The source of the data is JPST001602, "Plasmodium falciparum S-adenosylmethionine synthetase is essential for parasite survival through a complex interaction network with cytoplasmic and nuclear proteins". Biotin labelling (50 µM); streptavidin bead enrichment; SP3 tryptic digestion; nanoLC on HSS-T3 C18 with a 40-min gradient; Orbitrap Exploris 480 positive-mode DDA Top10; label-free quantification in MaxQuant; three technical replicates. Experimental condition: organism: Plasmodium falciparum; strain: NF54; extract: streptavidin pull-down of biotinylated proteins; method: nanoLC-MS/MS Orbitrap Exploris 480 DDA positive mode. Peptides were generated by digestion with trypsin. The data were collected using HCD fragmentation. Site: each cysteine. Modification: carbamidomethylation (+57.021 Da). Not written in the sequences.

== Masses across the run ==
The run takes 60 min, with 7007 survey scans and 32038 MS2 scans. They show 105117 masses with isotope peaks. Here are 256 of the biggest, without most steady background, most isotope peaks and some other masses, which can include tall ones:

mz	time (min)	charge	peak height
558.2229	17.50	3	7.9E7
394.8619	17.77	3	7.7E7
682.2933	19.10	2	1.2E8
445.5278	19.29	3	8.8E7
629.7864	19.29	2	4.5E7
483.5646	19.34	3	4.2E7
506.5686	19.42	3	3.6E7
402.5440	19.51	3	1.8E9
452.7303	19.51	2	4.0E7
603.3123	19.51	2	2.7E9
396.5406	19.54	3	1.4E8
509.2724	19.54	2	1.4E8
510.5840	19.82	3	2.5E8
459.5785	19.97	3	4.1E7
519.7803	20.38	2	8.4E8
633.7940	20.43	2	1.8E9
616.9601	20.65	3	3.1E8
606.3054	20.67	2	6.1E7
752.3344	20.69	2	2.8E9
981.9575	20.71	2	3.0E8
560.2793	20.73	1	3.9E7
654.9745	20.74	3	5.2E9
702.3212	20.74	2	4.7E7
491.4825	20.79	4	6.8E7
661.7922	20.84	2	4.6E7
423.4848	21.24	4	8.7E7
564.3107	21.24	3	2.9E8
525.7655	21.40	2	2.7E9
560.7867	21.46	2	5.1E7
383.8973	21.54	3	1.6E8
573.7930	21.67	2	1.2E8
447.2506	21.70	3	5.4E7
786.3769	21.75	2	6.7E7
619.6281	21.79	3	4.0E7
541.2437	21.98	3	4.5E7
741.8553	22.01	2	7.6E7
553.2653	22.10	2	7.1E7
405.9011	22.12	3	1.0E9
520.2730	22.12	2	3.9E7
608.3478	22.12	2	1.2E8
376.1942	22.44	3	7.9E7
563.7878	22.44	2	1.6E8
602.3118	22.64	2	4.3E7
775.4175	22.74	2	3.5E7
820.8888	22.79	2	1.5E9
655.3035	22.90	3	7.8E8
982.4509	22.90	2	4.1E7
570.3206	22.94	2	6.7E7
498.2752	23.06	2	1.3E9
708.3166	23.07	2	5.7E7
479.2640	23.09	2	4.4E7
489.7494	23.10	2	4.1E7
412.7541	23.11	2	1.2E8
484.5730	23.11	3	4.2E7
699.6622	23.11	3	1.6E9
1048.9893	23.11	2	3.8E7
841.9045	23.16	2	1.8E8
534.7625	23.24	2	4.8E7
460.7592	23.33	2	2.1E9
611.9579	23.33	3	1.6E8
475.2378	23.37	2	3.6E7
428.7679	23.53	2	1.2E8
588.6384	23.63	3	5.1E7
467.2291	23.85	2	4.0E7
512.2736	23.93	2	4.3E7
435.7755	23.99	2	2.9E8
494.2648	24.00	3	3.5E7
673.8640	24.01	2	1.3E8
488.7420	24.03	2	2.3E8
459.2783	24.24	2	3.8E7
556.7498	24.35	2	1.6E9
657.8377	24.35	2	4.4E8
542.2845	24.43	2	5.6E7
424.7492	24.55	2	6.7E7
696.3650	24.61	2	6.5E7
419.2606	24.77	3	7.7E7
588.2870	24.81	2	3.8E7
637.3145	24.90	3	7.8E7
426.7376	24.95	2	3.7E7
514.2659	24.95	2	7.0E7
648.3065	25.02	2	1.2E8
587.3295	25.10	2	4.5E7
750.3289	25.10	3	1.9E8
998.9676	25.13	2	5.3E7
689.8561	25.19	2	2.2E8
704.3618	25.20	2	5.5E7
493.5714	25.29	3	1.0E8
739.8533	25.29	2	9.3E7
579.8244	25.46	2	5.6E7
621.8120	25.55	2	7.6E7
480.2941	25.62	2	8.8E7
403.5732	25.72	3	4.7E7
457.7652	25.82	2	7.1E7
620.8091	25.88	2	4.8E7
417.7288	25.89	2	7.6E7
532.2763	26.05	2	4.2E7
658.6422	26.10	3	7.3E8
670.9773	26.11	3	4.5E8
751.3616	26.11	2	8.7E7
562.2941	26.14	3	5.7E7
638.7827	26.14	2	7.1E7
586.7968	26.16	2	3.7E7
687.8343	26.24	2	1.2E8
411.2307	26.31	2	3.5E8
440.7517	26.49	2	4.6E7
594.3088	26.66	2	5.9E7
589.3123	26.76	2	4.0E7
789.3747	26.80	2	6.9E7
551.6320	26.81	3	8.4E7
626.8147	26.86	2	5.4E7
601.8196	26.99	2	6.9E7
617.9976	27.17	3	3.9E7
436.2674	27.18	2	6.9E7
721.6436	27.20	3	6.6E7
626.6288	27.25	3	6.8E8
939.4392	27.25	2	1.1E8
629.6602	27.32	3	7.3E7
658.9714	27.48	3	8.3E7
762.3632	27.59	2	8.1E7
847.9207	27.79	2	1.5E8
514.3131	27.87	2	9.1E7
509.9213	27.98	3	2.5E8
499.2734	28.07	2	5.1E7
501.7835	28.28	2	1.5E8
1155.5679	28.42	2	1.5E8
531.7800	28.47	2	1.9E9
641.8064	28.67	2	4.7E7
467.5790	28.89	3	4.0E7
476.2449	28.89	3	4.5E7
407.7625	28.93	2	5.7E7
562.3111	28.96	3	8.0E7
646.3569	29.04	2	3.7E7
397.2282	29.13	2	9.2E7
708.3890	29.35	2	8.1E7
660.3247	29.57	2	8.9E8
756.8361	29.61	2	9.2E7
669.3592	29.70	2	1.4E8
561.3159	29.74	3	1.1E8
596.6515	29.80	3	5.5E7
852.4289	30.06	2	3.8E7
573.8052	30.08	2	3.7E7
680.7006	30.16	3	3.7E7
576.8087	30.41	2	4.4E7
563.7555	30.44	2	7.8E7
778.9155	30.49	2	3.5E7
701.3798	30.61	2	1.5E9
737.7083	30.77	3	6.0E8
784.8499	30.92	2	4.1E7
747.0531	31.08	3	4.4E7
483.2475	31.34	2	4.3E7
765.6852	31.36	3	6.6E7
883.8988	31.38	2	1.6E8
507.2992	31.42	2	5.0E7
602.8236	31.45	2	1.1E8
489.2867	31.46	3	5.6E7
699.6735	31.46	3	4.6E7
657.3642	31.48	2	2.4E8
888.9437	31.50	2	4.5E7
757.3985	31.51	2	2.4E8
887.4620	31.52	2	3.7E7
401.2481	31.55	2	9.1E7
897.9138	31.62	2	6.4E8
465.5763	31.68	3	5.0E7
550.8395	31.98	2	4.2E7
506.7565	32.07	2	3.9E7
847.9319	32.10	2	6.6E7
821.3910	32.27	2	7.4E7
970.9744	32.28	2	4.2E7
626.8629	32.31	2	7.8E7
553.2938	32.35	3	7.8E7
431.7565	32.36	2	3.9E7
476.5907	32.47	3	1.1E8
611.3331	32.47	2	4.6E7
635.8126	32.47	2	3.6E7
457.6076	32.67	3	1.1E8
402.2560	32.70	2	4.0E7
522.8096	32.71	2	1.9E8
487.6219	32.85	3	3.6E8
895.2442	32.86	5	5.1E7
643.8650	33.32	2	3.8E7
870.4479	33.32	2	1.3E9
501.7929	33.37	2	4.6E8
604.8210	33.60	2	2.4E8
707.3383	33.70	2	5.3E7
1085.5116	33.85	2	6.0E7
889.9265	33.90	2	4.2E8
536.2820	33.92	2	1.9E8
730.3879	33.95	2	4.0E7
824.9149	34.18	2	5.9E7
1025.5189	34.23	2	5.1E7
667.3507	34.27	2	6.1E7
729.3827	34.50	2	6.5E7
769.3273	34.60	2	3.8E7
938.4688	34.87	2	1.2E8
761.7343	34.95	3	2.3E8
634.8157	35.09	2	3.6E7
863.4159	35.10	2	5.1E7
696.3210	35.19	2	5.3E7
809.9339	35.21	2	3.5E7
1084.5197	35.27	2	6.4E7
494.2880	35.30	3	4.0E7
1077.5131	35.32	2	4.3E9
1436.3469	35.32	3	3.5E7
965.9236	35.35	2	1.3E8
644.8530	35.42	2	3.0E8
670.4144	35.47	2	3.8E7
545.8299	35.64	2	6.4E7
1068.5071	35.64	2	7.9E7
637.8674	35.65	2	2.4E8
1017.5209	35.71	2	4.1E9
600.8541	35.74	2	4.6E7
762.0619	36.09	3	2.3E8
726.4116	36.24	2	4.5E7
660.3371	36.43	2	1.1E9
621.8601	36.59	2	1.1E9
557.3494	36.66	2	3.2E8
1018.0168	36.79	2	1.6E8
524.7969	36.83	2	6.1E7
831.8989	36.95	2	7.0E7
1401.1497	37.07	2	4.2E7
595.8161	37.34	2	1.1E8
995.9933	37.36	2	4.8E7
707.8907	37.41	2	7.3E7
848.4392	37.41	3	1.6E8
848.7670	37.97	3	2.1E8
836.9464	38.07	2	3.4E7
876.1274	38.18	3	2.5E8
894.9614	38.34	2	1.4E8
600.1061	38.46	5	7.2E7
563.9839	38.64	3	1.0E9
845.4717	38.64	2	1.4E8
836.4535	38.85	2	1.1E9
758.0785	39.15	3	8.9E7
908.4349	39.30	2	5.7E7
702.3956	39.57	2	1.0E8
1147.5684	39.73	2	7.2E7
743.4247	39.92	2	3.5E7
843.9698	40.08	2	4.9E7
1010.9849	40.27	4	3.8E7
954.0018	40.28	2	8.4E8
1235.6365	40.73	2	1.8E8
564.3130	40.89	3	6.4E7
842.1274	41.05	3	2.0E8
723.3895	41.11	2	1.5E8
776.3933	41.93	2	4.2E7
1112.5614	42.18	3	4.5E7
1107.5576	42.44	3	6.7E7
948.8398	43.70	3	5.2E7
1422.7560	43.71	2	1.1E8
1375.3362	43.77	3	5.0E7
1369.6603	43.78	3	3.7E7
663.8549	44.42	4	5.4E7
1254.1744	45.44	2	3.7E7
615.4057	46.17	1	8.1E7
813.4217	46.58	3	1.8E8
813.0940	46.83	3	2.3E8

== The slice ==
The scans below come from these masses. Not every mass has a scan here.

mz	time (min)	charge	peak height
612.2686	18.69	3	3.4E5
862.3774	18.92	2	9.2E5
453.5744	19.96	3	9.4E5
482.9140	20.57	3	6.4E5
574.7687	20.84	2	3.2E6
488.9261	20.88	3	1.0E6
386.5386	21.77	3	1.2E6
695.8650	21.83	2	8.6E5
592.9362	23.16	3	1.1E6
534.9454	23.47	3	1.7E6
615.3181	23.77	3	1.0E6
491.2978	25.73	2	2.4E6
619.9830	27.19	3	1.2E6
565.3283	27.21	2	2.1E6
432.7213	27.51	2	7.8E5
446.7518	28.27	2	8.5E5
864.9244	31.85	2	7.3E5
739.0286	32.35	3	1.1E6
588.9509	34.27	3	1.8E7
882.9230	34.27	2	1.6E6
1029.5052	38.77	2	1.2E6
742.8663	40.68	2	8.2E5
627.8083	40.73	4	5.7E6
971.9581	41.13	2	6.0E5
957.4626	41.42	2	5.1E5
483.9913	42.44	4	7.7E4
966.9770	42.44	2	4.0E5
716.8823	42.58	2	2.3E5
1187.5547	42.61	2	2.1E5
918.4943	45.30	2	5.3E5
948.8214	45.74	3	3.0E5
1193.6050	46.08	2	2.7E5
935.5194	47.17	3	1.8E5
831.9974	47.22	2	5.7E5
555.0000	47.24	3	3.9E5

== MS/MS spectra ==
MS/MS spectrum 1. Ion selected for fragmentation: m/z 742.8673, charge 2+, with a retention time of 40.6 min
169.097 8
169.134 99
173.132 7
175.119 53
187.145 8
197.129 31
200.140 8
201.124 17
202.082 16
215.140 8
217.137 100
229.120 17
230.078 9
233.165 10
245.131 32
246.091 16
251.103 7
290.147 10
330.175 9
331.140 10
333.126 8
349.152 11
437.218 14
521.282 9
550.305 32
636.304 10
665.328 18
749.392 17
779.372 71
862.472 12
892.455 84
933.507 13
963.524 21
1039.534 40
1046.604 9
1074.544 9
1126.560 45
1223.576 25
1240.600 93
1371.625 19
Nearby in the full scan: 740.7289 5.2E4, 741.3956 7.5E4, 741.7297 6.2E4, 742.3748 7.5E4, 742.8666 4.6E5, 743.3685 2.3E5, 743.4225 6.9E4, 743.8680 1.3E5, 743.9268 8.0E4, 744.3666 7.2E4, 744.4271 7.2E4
Ranked matches:
1. IMNSFINDIFDR (high)
Identified fragments: {"y_1": 175.12, "internal DI-CO": 201.12, "internal NS": 202.08, "a_2": 217.14, "internal DI": 229.12, "internal ND": 230.08, "b_2": 245.13, "internal MN": 246.09, "y_2": 290.15, "internal NSF-H2O": 331.14, "internal MNS": 333.13, "internal NSF": 349.15, "y_3": 437.22, "y_4": 550.31, "y_5": 665.33, "y_6": 779.37, "y_7": 892.46, "y_8": 1039.53, "y_9": 1126.56, "y_10-NH3": 1223.58, "y_10": 1240.60, "y_11": 1371.63}

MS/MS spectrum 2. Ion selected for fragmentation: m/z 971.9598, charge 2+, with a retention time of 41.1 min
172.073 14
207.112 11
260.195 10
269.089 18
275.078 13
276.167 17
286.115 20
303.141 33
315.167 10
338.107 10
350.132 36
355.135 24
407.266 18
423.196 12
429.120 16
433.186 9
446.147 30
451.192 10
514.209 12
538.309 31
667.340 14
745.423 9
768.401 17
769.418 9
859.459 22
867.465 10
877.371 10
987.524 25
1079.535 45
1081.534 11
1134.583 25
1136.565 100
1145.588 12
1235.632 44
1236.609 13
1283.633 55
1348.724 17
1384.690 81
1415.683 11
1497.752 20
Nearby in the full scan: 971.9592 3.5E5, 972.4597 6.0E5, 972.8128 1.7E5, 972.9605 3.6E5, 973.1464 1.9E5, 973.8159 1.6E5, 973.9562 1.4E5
Ranked matches:
1. GNNCITFGPDVTEMFLK (high)
Identified fragments: {"b_2": 172.07, "y_2": 260.20, "b_3-NH3": 269.09, "b_3": 286.12, "y_3": 407.27, "b_4-NH3": 429.12, "b_4": 446.15, "y_4": 538.31, "y_5": 667.34, "y_6": 768.40, "y_7": 867.47, "y_9": 1079.54, "y_10": 1136.57, "y_11": 1283.63, "y_12": 1384.69, "y_13": 1497.75}
Looks chimeric with: AYDIAGPYNDVNQFLTFQNVQIETR, 3+, precursor 972.81. Ions: y_2 276.17, b_3 350.13, y_6 745.42, y_7 859.46, y_8 987.52, y_10 1235.63, y_11 1348.72

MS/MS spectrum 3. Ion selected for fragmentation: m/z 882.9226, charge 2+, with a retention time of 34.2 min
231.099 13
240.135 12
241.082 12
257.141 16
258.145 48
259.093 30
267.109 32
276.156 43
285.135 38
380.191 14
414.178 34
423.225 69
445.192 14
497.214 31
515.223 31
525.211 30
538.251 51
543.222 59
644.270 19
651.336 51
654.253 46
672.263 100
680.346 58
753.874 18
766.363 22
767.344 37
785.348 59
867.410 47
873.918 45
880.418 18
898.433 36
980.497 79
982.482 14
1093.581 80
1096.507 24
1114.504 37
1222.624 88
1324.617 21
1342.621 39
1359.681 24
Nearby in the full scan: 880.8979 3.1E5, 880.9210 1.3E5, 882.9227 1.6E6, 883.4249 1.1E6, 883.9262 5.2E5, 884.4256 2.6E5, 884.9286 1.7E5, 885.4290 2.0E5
Ranked matches:
1. EEFHEILTDIDFEK (high)
Identified fragments: {"a_2": 231.10, "b_2-H2O": 241.08, "internal FH-CO": 257.14, "y_2-H2O": 258.15, "b_2": 259.09, "internal HE": 267.11, "y_2": 276.16, "internal FH": 285.14, "internal HEI": 380.19, "internal EFH": 414.18, "y_3": 423.23, "internal TDID": 445.19, "a_4": 515.22, "b_4-H2O": 525.21, "y_4": 538.25, "b_4": 543.22, "a_5": 644.27, "y_5": 651.34, "b_5-H2O": 654.25, "b_5": 672.26, "y_11^2": 680.35, "y_12^2": 753.87, "y_6": 766.36, "b_6-H2O": 767.34, "b_6": 785.35, "y_7": 867.41, "precursor-H2O^2": 873.92, "b_7-H2O": 880.42, "b_7": 898.43, "y_8": 980.50, "y_9": 1093.58, "b_9-H2O": 1096.51, "b_9": 1114.50, "y_10": 1222.62, "b_11-H2O": 1324.62, "b_11": 1342.62, "y_11": 1359.68}

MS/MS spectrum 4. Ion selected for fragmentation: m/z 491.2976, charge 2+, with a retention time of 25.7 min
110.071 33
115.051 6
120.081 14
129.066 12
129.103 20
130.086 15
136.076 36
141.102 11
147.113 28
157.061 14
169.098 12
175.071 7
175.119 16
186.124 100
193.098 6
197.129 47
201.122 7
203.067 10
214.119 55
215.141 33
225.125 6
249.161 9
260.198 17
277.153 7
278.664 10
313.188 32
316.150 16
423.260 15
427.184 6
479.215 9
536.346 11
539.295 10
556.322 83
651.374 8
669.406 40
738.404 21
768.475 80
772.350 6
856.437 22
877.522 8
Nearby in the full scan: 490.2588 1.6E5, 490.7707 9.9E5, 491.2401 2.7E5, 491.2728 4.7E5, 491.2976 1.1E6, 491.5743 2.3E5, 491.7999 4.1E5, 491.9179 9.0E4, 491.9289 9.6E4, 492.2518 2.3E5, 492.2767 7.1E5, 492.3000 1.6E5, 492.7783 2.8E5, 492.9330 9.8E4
Ranked matches:
1. NVVIPGNIR (high)
Identified fragments: {"y_1": 175.12, "a_2": 186.12, "b_2": 214.12, "y_5^2": 278.66, "b_3": 313.19, "y_5-NH3": 539.30, "y_5": 556.32, "y_6": 669.41, "y_7": 768.48}

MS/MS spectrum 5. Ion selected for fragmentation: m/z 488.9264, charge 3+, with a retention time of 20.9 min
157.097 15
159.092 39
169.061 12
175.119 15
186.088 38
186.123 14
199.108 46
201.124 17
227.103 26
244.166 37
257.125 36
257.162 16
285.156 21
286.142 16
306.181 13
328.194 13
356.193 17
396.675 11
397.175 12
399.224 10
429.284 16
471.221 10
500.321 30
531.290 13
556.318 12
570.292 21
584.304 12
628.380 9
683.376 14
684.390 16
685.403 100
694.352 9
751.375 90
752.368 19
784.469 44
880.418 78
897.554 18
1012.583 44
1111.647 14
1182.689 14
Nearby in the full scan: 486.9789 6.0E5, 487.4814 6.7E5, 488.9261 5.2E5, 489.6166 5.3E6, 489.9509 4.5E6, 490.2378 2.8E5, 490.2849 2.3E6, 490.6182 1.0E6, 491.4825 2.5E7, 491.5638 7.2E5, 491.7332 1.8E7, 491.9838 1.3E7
Ranked matches: none found
A peptide near this m/z would explain some peaks: VGQAVDIVGQAGKPK, 3+, precursor 489.62. Ions: b_2 157.10, y_2 244.17, b_3 285.16, b_4 356.19, y_4 429.28, y_5 500.32, b_6 570.29, y_6 628.38, b_7 683.38, y_7 685.40, y_8 784.47, y_9 897.55, y_10 1012.58, y_11 1111.65, y_12 1182.69

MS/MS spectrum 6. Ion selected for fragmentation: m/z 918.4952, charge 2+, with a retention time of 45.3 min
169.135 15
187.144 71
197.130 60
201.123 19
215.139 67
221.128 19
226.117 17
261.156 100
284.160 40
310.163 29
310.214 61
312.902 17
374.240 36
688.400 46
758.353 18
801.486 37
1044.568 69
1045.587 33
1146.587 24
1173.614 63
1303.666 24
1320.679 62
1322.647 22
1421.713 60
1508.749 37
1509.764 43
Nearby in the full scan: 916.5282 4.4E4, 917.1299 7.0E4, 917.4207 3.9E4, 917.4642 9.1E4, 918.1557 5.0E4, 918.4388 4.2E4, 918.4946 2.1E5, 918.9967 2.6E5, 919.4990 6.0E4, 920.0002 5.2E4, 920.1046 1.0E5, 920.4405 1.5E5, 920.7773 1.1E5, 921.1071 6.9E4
Ranked matches:
1. LTLSTFENELSNLINK (high)
Identified fragments: {"a_2": 187.14, "b_2-H2O": 197.13, "internal LS": 201.12, "b_2": 215.14, "y_2": 261.16, "b_3-H2O": 310.21, "y_3": 374.24, "y_6": 688.40, "y_7": 801.49, "y_9": 1044.57, "y_10": 1173.61, "y_11-NH3": 1303.67, "y_11": 1320.68, "y_13": 1508.75, "y_13 iso1": 1509.76}

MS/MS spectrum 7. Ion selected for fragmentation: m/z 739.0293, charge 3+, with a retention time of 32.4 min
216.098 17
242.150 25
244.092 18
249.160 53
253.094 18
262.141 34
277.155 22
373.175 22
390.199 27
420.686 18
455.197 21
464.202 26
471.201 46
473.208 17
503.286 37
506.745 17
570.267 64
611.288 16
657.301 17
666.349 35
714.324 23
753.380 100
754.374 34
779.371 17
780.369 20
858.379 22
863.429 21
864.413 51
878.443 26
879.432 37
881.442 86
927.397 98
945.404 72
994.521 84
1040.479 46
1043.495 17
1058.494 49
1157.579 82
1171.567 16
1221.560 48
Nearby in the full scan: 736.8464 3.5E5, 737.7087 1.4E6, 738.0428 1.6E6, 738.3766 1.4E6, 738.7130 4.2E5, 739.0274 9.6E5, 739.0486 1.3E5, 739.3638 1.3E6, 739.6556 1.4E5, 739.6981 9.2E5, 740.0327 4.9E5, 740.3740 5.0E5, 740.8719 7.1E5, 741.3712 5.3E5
Ranked matches:
1. HDFAVSGSGSIYIQSYLQDK (high)
Identified fragments: {"internal QS": 216.10, "internal IQ": 242.15, "internal QD": 244.09, "internal IY-CO": 249.16, "b_2": 253.09, "y_2": 262.14, "internal IY": 277.16, "y_3-NH3": 373.18, "y_3": 390.20, "b_9-H2O^2": 420.69, "b_10-H2O^2": 464.20, "b_4": 471.20, "b_10^2": 473.21, "y_4": 503.29, "b_5": 570.27, "b_12^2": 611.29, "b_6": 657.30, "y_5": 666.35, "b_7": 714.32, "y_6": 753.38, "b_9": 858.38, "y_7-H2O": 863.43, "y_7-NH3": 864.41, "y_7": 881.44, "b_10-H2O": 927.40, "b_10": 945.40, "y_8": 994.52, "b_11-H2O": 1040.48, "b_11": 1058.49, "y_9": 1157.58, "b_12": 1221.56}

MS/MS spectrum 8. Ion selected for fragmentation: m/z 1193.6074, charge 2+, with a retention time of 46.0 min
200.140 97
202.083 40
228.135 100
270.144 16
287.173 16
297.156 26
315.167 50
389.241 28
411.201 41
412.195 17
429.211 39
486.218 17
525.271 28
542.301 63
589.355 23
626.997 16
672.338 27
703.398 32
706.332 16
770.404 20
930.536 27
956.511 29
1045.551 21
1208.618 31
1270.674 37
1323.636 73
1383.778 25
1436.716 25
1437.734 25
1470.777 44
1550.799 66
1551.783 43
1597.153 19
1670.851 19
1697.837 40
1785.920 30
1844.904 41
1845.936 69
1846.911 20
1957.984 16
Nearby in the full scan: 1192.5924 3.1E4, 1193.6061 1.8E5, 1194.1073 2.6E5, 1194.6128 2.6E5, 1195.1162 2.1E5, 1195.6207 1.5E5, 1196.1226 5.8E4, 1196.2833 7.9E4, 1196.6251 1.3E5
Ranked matches:
1. NISNIFFNIDYDNLNSILEK (high)
Identified fragments: {"a_2": 200.14, "internal SN": 202.08, "b_2": 228.14, "a_3": 287.17, "b_3-H2O": 297.16, "b_3": 315.17, "y_3": 389.24, "b_4-H2O": 411.20, "b_4": 429.21, "b_5-NH3": 525.27, "b_5": 542.30, "y_5": 589.36, "b_6-NH3": 672.34, "y_6": 703.40, "y_8": 930.54, "y_9": 1045.55, "y_10": 1208.62, "y_11": 1323.64, "y_12": 1436.72, "y_14": 1697.84, "y_15": 1844.90, "y_16": 1957.98}

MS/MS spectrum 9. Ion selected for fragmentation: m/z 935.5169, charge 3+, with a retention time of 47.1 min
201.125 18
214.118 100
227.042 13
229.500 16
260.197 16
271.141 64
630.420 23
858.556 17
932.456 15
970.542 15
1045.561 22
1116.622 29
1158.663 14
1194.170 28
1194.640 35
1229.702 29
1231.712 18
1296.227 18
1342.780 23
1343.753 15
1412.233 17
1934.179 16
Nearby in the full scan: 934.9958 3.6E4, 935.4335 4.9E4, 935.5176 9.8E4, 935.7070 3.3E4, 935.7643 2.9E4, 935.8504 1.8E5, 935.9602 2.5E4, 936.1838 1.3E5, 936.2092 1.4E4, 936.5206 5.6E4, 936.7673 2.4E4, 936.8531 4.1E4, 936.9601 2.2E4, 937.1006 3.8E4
Ranked matches:
1. NVGFPEQVHNLNILLEEDIGTLVIK (fairly high)
Identified fragments: {"b_2": 214.12, "y_2": 260.20, "b_3": 271.14, "y_6": 630.42, "y_9-NH3": 970.54, "y_10": 1116.62, "y_21^2": 1194.17, "y_11": 1229.70, "y_23^2": 1296.23, "y_12": 1342.78}

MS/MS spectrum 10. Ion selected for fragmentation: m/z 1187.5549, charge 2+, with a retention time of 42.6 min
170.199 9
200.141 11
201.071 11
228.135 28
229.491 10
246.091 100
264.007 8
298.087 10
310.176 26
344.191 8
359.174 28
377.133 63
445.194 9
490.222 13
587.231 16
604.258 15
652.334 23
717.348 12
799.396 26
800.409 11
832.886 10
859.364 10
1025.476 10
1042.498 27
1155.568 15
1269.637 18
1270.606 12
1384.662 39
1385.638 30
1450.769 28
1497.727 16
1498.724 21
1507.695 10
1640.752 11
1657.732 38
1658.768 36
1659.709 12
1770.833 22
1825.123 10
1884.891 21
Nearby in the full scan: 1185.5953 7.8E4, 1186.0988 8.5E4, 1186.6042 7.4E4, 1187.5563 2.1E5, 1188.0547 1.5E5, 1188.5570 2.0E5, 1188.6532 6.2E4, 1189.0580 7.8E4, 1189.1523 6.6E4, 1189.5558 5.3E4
Ranked matches:
1. MNMLNLCIDNLNEFNDIYK (high)
Identified fragments: {"internal LN-CO": 200.14, "internal LN": 228.14, "b_2": 246.09, "y_2": 310.18, "internal NML": 359.17, "b_3": 377.13, "b_4": 490.22, "b_5-NH3": 587.23, "b_5": 604.26, "y_5": 652.33, "b_6": 717.35, "y_6": 799.40, "b_7-H2O": 859.36, "y_8-NH3": 1025.48, "y_8": 1042.50, "y_9": 1155.57, "y_11": 1384.66, "y_12": 1497.73, "y_12 iso1": 1498.72, "y_13-NH3": 1640.75, "y_13": 1657.73, "y_14": 1770.83, "y_15": 1884.89}

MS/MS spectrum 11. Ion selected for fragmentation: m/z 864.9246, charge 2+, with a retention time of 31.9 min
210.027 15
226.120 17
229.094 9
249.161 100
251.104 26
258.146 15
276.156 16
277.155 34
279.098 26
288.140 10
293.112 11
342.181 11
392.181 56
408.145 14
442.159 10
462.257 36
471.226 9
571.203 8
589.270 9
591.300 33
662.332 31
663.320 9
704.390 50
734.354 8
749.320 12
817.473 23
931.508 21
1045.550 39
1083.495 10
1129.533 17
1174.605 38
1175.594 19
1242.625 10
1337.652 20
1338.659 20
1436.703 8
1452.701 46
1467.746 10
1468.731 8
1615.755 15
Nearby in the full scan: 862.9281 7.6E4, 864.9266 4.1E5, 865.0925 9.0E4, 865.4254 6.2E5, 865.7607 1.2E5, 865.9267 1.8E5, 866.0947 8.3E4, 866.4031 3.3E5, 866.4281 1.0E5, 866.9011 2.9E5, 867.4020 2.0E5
Ranked matches:
1. IYDYENNIIESVEK (high)
Identified fragments: {"internal NN": 229.09, "a_2": 249.16, "internal YD-CO": 251.10, "y_2-H2O": 258.15, "y_2": 276.16, "b_2": 277.16, "internal YD": 279.10, "internal YE": 293.11, "internal NNI": 342.18, "b_3": 392.18, "internal YDY": 442.16, "y_4": 462.26, "internal YDYE": 571.20, "y_5": 591.30, "y_6": 704.39, "y_7": 817.47, "y_8": 931.51, "y_9": 1045.55, "y_10": 1174.61, "y_11": 1337.65, "y_11 iso1": 1338.66, "y_12": 1452.70, "y_13": 1615.76}

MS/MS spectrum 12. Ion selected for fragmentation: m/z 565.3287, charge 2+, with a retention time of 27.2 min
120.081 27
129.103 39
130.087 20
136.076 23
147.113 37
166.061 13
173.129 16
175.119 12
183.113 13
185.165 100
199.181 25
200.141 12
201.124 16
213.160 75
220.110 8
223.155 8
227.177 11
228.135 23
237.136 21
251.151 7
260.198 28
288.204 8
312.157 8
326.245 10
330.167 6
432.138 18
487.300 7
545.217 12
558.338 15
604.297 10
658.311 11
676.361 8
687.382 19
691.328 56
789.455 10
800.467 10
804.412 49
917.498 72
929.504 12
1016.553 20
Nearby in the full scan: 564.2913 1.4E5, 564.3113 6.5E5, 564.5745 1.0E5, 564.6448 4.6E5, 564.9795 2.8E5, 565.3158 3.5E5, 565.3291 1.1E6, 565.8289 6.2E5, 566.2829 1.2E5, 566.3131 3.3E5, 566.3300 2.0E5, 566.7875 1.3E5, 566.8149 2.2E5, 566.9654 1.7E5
Ranked matches:
1. IVIISNDDIK (high)
Identified fragments: {"y_1-H2O": 129.10, "y_1-NH3": 130.09, "y_1": 147.11, "internal IS-CO": 173.13, "internal IS-H2O": 183.11, "a_2": 185.17, "internal II-CO": 199.18, "internal IS": 201.12, "b_2": 213.16, "internal II": 227.18, "y_2": 260.20, "b_3": 326.25, "internal SNDD": 432.14, "y_5": 604.30, "y_6": 691.33, "y_7": 804.41, "y_8": 917.50}

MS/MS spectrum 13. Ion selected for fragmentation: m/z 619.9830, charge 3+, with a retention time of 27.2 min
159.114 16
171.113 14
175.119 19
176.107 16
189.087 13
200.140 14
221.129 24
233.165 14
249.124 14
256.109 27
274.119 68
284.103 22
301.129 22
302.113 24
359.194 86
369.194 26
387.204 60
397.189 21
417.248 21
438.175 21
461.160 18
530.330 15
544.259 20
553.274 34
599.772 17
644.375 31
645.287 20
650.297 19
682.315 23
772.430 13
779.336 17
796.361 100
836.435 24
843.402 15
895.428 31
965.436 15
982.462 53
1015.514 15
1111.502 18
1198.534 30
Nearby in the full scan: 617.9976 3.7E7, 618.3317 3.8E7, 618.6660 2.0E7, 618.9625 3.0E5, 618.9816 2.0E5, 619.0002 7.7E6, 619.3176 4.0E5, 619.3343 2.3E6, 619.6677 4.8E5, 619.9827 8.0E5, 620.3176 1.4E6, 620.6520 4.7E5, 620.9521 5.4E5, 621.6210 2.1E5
Ranked matches:
1. AVCYHLVNEQNLIER (fairly high)
Identified fragments: {"b_2": 171.11, "y_1": 175.12, "y_3": 417.25, "y_4": 530.33, "y_5": 644.38, "y_6": 772.43, "y_8": 1015.51}

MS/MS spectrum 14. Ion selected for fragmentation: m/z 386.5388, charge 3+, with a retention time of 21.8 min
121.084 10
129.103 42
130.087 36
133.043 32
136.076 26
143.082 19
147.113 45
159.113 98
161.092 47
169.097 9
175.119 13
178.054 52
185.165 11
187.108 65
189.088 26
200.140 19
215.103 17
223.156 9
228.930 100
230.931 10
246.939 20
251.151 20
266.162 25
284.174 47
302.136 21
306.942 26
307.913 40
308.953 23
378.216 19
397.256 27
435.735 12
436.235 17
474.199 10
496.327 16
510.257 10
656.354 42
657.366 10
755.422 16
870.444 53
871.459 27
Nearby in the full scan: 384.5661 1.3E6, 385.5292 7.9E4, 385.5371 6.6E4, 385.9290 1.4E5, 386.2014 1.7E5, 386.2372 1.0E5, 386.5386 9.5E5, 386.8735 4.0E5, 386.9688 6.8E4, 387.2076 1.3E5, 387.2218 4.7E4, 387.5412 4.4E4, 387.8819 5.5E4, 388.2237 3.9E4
Ranked matches:
1. TSVDVCVLHK (high)
Identified fragments: {"y_1-H2O": 129.10, "y_1-NH3": 130.09, "immonium C(cam)": 133.04, "y_1": 147.11, "a_2": 161.09, "b_2": 189.09, "y_2-H2O": 266.16, "y_2": 284.17, "internal SVD": 302.14, "y_6^2": 378.22, "y_3": 397.26, "y_7^2": 435.74, "internal VDVC": 474.20, "y_4": 496.33, "y_5": 656.35, "y_6": 755.42, "y_7": 870.44}

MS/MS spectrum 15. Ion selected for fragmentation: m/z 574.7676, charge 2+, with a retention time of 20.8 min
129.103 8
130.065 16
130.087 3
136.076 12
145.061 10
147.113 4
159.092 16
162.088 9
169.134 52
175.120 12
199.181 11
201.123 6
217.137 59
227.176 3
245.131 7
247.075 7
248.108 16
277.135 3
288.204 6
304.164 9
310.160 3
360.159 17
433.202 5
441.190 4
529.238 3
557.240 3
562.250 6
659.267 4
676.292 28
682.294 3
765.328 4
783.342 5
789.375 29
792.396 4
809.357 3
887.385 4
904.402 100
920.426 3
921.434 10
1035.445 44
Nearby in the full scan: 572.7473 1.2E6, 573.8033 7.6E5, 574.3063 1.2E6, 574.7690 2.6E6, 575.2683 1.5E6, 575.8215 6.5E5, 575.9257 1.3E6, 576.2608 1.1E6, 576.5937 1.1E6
Ranked matches:
1. IMDINEEER (high)
Identified fragments: {"y_1": 175.12, "a_2": 217.14, "b_2": 245.13, "internal MD": 247.08, "y_2": 304.16, "b_3": 360.16, "y_3": 433.20, "y_4": 562.25, "y_5-NH3": 659.27, "y_5": 676.29, "y_6": 789.38, "y_7": 904.40, "y_8": 1035.45}

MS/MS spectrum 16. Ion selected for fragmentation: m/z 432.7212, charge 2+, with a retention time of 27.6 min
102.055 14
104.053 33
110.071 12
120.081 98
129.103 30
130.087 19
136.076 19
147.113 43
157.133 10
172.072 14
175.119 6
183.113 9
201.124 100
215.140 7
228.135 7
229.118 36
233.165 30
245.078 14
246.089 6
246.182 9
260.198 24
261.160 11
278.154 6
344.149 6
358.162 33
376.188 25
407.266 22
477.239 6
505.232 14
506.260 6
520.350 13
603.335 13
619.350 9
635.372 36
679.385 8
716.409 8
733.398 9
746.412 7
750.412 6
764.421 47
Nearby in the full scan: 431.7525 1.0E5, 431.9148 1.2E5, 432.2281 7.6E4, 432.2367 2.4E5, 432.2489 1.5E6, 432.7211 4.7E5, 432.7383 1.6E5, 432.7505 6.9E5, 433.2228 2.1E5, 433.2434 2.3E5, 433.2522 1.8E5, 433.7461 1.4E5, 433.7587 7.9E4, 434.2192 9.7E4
Ranked matches:
1. MNIDIMK (high)
Identified fragments: {"immonium M": 104.05, "y_1-H2O": 129.10, "y_1-NH3": 130.09, "y_1": 147.11, "b_2": 246.09, "y_2": 278.15, "y_4": 506.26, "y_5": 619.35, "y_6": 733.40}

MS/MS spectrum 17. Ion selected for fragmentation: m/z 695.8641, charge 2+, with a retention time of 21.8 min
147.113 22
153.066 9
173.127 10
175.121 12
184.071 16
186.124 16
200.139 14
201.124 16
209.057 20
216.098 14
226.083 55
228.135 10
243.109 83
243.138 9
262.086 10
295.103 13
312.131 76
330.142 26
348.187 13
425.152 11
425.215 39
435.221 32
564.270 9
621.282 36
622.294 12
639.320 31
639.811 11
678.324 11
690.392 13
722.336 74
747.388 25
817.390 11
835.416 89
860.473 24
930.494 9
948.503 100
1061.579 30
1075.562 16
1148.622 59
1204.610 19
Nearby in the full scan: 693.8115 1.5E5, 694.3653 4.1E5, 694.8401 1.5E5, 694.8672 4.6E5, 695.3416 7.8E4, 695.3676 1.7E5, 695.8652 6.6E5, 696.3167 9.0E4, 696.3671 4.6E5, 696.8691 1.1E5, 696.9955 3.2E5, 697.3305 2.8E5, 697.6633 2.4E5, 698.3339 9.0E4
Ranked matches:
1. NQSIIITGESGSGK (high)
Identified fragments: {"y_1": 147.11, "internal SI-CO": 173.13, "y_2-H2O": 186.12, "internal SI": 201.12, "internal QS": 216.10, "b_2-NH3": 226.08, "b_2": 243.11, "b_3-H2O": 312.13, "b_3": 330.14, "y_4": 348.19, "b_4-H2O": 425.22, "y_5": 435.22, "y_6": 564.27, "y_7": 621.28, "y_8": 722.34, "y_9": 835.42, "y_10-H2O": 930.49, "y_10": 948.50, "y_11": 1061.58, "y_12": 1148.62}

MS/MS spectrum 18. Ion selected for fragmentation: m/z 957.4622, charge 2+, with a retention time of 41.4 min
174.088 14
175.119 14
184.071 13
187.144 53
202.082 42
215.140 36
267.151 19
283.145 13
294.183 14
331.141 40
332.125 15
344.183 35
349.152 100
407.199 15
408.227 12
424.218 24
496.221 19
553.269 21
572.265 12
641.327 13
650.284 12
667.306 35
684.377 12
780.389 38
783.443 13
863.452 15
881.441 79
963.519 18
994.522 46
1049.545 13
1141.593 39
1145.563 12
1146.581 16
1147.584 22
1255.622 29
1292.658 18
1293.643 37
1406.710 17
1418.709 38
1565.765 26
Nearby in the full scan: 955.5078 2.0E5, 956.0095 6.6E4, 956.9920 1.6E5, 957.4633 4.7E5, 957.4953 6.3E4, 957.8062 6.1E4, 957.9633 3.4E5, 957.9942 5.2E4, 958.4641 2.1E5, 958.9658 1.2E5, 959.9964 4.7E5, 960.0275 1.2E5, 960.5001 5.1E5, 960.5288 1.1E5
Ranked matches:
1. NSFFYNFITLNENYK (high)
Identified fragments: {"a_2": 174.09, "b_2-H2O": 184.07, "internal IT-CO": 187.14, "b_2": 202.08, "internal IT": 215.14, "b_3-H2O": 331.14, "b_3-NH3": 332.13, "b_3": 349.15, "y_3-NH3": 407.20, "y_3": 424.22, "b_4": 496.22, "y_4": 553.27, "y_5-NH3": 650.28, "y_5": 667.31, "y_6": 780.39, "y_7": 881.44, "y_8": 994.52, "y_9": 1141.59, "y_10": 1255.62, "y_11": 1418.71, "y_12": 1565.77}

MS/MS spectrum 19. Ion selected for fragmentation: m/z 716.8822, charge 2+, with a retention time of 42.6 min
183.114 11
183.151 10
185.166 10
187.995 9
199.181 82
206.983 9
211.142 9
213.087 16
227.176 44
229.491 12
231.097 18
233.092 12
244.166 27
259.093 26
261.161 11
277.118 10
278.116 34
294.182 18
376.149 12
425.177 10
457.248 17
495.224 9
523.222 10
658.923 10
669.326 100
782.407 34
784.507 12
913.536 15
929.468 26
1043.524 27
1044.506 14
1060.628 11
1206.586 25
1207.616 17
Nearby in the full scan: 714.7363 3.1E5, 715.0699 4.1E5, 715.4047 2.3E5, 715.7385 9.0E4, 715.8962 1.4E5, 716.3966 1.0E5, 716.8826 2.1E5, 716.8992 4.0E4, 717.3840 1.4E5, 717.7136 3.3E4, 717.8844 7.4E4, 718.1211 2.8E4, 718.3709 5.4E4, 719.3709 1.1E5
Ranked matches:
1. LLYNFLPDYFK (high)
Identified fragments: {"a_2": 199.18, "internal PD": 213.09, "b_2": 227.18, "internal FL": 261.16, "internal YN": 278.12, "y_2": 294.18, "internal PDY": 376.15, "y_3": 457.25, "internal PDYF": 523.22, "y_5": 669.33, "y_6": 782.41, "y_8": 1043.52, "y_9": 1206.59}

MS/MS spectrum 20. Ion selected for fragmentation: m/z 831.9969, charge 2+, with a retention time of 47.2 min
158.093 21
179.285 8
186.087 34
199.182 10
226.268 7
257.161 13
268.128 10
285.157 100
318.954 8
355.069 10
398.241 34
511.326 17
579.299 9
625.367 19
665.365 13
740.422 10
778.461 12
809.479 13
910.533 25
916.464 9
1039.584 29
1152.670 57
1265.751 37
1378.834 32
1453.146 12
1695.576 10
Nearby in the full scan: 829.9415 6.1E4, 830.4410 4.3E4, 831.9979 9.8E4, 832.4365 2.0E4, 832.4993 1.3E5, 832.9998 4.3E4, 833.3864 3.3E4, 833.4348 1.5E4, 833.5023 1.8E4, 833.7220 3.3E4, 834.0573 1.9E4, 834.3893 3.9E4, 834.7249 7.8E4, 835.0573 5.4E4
Ranked matches:
1. NAVLILETALHLVEK (high)
Identified fragments: {"a_2": 158.09, "b_2": 186.09, "a_3": 257.16, "b_3-NH3": 268.13, "b_3": 285.16, "b_4": 398.24, "b_5": 511.33, "y_5": 625.37, "y_8": 910.53, "y_9": 1039.58, "y_10": 1152.67, "y_11": 1265.75, "y_12": 1378.83}

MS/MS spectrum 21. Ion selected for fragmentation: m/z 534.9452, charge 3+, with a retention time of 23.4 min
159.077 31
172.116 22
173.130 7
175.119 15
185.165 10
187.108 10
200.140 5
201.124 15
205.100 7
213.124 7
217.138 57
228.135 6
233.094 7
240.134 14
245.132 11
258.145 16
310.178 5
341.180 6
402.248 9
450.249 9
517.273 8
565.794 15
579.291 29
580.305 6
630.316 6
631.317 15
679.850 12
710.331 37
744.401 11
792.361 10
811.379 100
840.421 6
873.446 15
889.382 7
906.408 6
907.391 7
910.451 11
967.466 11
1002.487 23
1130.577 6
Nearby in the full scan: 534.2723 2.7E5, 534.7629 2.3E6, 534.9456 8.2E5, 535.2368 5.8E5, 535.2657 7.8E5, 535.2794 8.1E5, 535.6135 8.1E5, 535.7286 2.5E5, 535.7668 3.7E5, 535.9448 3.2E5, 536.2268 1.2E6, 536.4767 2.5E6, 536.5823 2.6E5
Ranked matches:
1. MIVEKEELNDLNR (high)
Identified fragments: {"y_1": 175.12, "a_2": 217.14, "b_2": 245.13, "y_3": 402.25, "y_4": 517.27, "y_9^2": 565.79, "y_10^2": 630.32, "y_5": 631.32, "y_11^2": 679.85, "y_6": 744.40, "y_7": 873.45, "y_8": 1002.49, "y_9": 1130.58}
Looks chimeric with: TGVTMEQFR, 2+, precursor 534.76. Ions: b_2 159.08, b_3 258.15, y_3 450.25, y_4 579.29, y_5 710.33, y_6 811.38, y_7 910.45, y_8 967.47

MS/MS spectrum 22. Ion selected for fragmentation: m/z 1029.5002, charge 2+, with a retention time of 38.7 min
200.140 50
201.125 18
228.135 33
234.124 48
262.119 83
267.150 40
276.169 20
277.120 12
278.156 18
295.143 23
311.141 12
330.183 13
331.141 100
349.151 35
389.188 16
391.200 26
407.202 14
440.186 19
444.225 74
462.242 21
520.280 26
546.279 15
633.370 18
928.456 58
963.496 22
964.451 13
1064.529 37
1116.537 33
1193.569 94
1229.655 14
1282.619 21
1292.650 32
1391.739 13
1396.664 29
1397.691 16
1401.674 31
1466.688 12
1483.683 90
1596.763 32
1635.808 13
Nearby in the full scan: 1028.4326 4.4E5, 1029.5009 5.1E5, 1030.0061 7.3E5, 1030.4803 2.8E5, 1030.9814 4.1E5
Ranked matches:
1. NFSLISNSMTSNELLEMK (high)
Identified fragments: {"internal SL": 201.13, "a_2": 234.12, "b_2": 262.12, "y_2": 278.16, "b_3-H2O": 331.14, "b_3": 349.15, "y_3-H2O": 389.19, "y_3": 407.20, "b_4-H2O": 444.23, "b_4": 462.24, "y_4": 520.28, "y_5": 633.37, "y_8": 963.50, "y_9": 1064.53, "y_11": 1282.62, "y_12": 1396.66, "y_13-NH3": 1466.69, "y_13": 1483.68, "y_14": 1596.76}

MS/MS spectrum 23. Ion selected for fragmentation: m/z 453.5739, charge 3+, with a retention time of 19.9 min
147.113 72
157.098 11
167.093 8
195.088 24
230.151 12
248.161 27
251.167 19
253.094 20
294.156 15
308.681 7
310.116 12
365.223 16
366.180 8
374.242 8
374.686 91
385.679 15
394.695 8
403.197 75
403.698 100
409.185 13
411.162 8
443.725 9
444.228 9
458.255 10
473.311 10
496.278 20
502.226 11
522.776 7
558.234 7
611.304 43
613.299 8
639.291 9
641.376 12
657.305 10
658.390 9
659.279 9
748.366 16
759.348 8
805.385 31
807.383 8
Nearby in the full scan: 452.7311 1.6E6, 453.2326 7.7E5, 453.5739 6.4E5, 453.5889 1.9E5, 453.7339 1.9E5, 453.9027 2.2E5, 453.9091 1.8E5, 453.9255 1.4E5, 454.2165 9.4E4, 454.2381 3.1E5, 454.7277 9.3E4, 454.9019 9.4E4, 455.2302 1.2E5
Ranked matches:
1. QKFDE[Dehydrated]AGQVNLK (very low)
2. QKFD[Dehydrated]EAGQVNLK (very low)
Same sequence; the site is what is uncertain.
Identified fragments, taking the likeliest candidate: {"y_1": 147.11, "y_7^2": 365.22, "y_3": 374.24, "y_4": 473.31, "b_4-NH3": 502.23, "y_6": 658.39}

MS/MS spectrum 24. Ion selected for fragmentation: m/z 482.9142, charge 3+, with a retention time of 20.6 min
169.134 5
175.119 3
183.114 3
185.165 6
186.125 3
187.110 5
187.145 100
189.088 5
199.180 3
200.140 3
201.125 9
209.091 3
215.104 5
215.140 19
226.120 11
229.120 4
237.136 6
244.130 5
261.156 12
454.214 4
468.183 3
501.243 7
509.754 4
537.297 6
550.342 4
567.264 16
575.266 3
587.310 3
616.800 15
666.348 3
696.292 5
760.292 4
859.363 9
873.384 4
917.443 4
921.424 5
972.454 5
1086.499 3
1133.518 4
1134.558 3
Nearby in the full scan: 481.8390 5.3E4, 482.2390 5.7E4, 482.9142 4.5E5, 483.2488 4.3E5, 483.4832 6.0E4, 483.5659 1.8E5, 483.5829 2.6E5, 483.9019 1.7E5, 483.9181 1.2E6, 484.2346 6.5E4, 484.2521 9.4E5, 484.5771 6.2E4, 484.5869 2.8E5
Ranked matches:
1. TLVDTNHEYLNK (high)
Identified fragments: {"internal VD-CO": 187.11, "a_2": 187.15, "internal VD": 215.10, "b_2": 215.14, "y_2-NH3": 244.13, "y_2": 261.16, "internal DTNH": 468.18, "y_8-NH3^2": 501.24, "y_8^2": 509.75, "y_4": 537.30, "y_9^2": 567.26, "y_10^2": 616.80, "y_5": 666.35, "y_7": 917.44, "y_9": 1133.52}

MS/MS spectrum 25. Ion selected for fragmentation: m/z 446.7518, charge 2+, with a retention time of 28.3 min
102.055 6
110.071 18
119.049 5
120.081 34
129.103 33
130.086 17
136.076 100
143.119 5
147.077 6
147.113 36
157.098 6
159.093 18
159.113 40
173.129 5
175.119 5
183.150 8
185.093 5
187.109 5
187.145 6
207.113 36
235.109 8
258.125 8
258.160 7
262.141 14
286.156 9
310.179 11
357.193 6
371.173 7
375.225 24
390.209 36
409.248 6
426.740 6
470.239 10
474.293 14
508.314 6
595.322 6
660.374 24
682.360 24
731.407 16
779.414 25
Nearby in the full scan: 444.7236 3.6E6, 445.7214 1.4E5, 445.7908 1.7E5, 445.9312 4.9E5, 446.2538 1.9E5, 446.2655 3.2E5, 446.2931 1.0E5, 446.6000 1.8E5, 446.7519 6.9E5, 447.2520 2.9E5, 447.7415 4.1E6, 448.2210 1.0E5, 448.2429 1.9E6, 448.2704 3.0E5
Ranked matches:
1. LPSWVYK (high)
Identified fragments: {"y_1-H2O": 129.10, "y_1-NH3": 130.09, "immonium Y": 136.08, "y_1": 147.11, "internal PS-CO": 157.10, "immonium W": 159.09, "a_2": 183.15, "internal PS": 185.09, "internal WV-CO": 258.16, "internal WV": 286.16, "y_2": 310.18, "internal PSW": 371.17, "y_6^2": 390.21, "y_3": 409.25, "internal PSWV": 470.24, "y_4": 595.32, "y_5": 682.36, "y_6": 779.41}

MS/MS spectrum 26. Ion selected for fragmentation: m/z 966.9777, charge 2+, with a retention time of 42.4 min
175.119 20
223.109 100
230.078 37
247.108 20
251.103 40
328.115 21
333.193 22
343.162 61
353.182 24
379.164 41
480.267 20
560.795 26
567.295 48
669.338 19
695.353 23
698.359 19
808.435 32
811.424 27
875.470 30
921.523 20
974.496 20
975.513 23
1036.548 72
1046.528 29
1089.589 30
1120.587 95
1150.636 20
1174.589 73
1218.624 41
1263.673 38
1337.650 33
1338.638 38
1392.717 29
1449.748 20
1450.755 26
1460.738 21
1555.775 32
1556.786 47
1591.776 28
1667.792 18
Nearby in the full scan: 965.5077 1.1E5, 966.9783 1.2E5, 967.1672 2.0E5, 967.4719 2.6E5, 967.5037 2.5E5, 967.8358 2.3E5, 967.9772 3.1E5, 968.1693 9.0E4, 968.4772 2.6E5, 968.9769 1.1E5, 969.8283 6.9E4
Ranked matches:
1. NDIMELENVDVMLLER (fairly high)
Identified fragments: {"y_1": 175.12, "b_2": 230.08, "b_3": 343.16, "y_7": 875.47}

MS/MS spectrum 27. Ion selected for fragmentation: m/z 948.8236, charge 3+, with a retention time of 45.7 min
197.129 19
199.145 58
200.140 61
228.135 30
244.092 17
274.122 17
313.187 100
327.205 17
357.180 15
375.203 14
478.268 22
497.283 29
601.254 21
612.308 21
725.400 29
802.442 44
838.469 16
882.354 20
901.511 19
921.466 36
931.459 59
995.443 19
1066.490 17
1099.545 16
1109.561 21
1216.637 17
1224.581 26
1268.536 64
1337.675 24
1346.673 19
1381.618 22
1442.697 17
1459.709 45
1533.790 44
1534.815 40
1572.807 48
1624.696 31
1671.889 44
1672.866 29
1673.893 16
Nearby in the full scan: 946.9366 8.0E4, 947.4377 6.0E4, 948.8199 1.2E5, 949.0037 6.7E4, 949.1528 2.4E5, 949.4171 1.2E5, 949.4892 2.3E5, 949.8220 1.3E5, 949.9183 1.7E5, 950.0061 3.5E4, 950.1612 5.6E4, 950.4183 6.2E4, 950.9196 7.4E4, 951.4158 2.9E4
Ranked matches:
1. VVNLFDEENIVINETNYIIDHNVK (fairly high)
Identified fragments: {"b_2": 199.15, "b_3": 313.19, "internal VNL": 327.21, "internal ENI": 357.18, "internal NLF": 375.20, "y_4": 497.28, "y_5": 612.31, "y_6": 725.40, "y_7": 838.47, "y_10": 1216.64, "y_12-NH3": 1442.70, "y_12": 1459.71, "y_13": 1572.81, "y_14": 1671.89}

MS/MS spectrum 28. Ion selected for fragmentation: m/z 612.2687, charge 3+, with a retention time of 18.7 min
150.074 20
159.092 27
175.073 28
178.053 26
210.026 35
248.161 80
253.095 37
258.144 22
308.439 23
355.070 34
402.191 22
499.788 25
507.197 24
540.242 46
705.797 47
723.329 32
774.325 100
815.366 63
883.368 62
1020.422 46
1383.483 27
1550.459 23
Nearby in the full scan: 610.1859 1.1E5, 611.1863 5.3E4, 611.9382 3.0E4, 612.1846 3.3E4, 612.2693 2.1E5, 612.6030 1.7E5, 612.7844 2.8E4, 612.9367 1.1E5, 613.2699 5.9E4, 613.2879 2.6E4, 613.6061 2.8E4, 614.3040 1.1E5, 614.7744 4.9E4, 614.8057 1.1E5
Ranked matches:
1. SSIHDFQHCMNTETK (high)
Identified fragments: {"b_2": 175.07, "y_2": 248.16, "internal HD": 253.10, "b_5": 540.24, "y_11^2": 705.80, "y_6": 723.33, "y_12^2": 774.33, "b_7": 815.37, "y_7": 883.37, "y_8": 1020.42}

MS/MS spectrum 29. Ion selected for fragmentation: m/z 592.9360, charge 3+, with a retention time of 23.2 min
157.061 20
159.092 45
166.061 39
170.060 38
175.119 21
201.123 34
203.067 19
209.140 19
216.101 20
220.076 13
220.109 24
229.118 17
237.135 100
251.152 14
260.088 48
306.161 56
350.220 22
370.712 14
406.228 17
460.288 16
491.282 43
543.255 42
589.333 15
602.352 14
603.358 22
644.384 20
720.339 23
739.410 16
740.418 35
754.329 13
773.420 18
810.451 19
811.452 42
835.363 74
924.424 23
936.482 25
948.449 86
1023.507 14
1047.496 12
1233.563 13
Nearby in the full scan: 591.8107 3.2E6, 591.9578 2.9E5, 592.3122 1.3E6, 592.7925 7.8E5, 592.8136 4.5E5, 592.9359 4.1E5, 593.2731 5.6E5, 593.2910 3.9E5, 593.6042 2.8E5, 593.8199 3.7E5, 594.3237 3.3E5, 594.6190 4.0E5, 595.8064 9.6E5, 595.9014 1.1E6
Ranked matches:
1. WEDIDADDDLEANKK (fairly high)
Identified fragments: {"immonium W": 159.09, "y_4": 460.29, "y_5": 589.33, "y_9": 1047.50, "y_11": 1233.56}

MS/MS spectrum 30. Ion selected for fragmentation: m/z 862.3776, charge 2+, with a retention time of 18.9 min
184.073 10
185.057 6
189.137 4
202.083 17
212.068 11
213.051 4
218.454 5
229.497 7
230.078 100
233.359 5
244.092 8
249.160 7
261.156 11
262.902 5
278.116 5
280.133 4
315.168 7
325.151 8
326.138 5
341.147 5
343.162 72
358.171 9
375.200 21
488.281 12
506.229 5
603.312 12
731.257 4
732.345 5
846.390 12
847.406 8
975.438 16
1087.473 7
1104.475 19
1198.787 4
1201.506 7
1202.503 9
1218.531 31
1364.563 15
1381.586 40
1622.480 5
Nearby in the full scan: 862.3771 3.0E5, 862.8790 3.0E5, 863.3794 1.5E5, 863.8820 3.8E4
Ranked matches:
1. NDIYNEENEDINNK (high)
Identified fragments: {"a_2": 202.08, "b_2-H2O": 212.07, "b_2-NH3": 213.05, "b_2": 230.08, "internal NE": 244.09, "y_2": 261.16, "internal YN": 278.12, "a_3": 315.17, "b_3-H2O": 325.15, "b_3-NH3": 326.14, "b_3": 343.16, "y_3-NH3": 358.17, "y_3": 375.20, "y_4": 488.28, "b_4": 506.23, "y_5": 603.31, "y_6": 732.35, "y_7": 846.39, "y_8": 975.44, "y_9-NH3": 1087.47, "y_9": 1104.48, "y_10-NH3": 1201.51, "y_10-NH3 iso1": 1202.50, "y_10": 1218.53, "y_11-NH3": 1364.56, "y_11": 1381.59}

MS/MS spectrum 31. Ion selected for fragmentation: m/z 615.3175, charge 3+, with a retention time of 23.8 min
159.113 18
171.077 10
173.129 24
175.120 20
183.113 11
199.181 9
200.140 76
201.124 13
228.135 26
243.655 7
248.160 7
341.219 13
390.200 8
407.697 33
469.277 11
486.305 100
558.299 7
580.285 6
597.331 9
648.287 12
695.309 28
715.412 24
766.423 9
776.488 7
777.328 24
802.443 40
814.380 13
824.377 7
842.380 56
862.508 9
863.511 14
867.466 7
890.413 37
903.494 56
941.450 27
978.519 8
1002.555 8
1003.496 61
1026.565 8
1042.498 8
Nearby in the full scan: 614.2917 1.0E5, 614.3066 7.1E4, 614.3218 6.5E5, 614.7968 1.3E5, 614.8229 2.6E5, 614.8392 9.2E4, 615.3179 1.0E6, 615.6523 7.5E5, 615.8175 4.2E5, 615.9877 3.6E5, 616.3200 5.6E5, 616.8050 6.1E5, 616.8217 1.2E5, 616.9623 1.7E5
Ranked matches:
1. SIQHNDFVTSTQPLTR (high)
Identified fragments: {"a_2": 173.13, "y_1": 175.12, "b_2-H2O": 183.11, "b_2": 201.12, "y_4^2": 243.66, "y_4-NH3": 469.28, "y_4": 486.31, "b_5": 580.29, "y_5-NH3": 597.33, "b_6": 695.31, "y_6": 715.41, "y_7": 802.44, "b_7-H2O": 824.38, "b_7": 842.38, "y_8": 903.49, "b_8": 941.45, "y_9": 1002.56, "b_9": 1042.50}
Looks chimeric with: NILLEEENEK, 2+, precursor 615.82. Ions: b_2 228.14, b_3 341.22, y_3 390.20, y_5 648.29, y_6 777.33, y_7 890.41, y_8 1003.50

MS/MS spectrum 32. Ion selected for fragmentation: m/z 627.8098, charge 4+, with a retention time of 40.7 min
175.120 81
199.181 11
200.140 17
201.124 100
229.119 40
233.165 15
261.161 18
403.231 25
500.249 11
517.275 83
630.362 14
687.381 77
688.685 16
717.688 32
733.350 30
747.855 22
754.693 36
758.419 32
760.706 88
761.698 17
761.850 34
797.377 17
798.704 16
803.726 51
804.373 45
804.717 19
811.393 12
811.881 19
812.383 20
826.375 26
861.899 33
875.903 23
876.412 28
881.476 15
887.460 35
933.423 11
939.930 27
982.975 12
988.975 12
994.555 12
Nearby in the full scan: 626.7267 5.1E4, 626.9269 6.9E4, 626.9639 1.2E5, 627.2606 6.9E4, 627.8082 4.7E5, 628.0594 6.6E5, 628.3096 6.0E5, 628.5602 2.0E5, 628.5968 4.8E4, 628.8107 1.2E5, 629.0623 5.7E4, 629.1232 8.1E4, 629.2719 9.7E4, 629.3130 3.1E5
Ranked matches: no reliable match

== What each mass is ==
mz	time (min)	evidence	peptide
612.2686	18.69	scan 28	SSIHDFQHCMNTETK
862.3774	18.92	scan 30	NDIYNEENEDINNK
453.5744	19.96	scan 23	QKFDE[Dehydrated]AGQVNLK (only a guess)
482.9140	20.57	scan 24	TLVDTNHEYLNK
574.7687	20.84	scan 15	IMDINEEER
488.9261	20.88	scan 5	not assigned
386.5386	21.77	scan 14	TSVDVCVLHK
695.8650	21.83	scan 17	NQSIIITGESGSGK
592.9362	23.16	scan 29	WEDIDADDDLEANKK
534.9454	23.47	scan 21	MIVEKEELNDLNR
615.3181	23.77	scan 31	SIQHNDFVTSTQPLTR
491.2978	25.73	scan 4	NVVIPGNIR
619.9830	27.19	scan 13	AVCYHLVNEQNLIER
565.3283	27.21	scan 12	IVIISNDDIK
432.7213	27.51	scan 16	MNIDIMK
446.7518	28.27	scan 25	LPSWVYK
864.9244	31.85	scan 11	IYDYENNIIESVEK
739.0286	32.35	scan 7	HDFAVSGSGSIYIQSYLQDK
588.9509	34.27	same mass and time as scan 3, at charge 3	EEFHEILTDIDFEK
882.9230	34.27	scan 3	EEFHEILTDIDFEK
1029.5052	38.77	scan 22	NFSLISNSMTSNELLEMK
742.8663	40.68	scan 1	IMNSFINDIFDR
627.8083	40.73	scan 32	not assigned
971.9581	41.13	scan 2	GNNCITFGPDVTEMFLK
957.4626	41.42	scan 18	NSFFYNFITLNENYK
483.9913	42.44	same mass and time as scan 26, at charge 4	NDIMELENVDVMLLER
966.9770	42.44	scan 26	NDIMELENVDVMLLER
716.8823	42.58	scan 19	LLYNFLPDYFK
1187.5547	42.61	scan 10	MNMLNLCIDNLNEFNDIYK
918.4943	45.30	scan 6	LTLSTFENELSNLINK
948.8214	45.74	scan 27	VVNLFDEENIVINETNYIIDHNVK
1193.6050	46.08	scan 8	NISNIFFNIDYDNLNSILEK
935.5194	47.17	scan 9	NVGFPEQVHNLNILLEEDIGTLVIK
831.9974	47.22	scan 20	NAVLILETALHLVEK
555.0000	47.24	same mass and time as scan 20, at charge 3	NAVLILETALHLVEK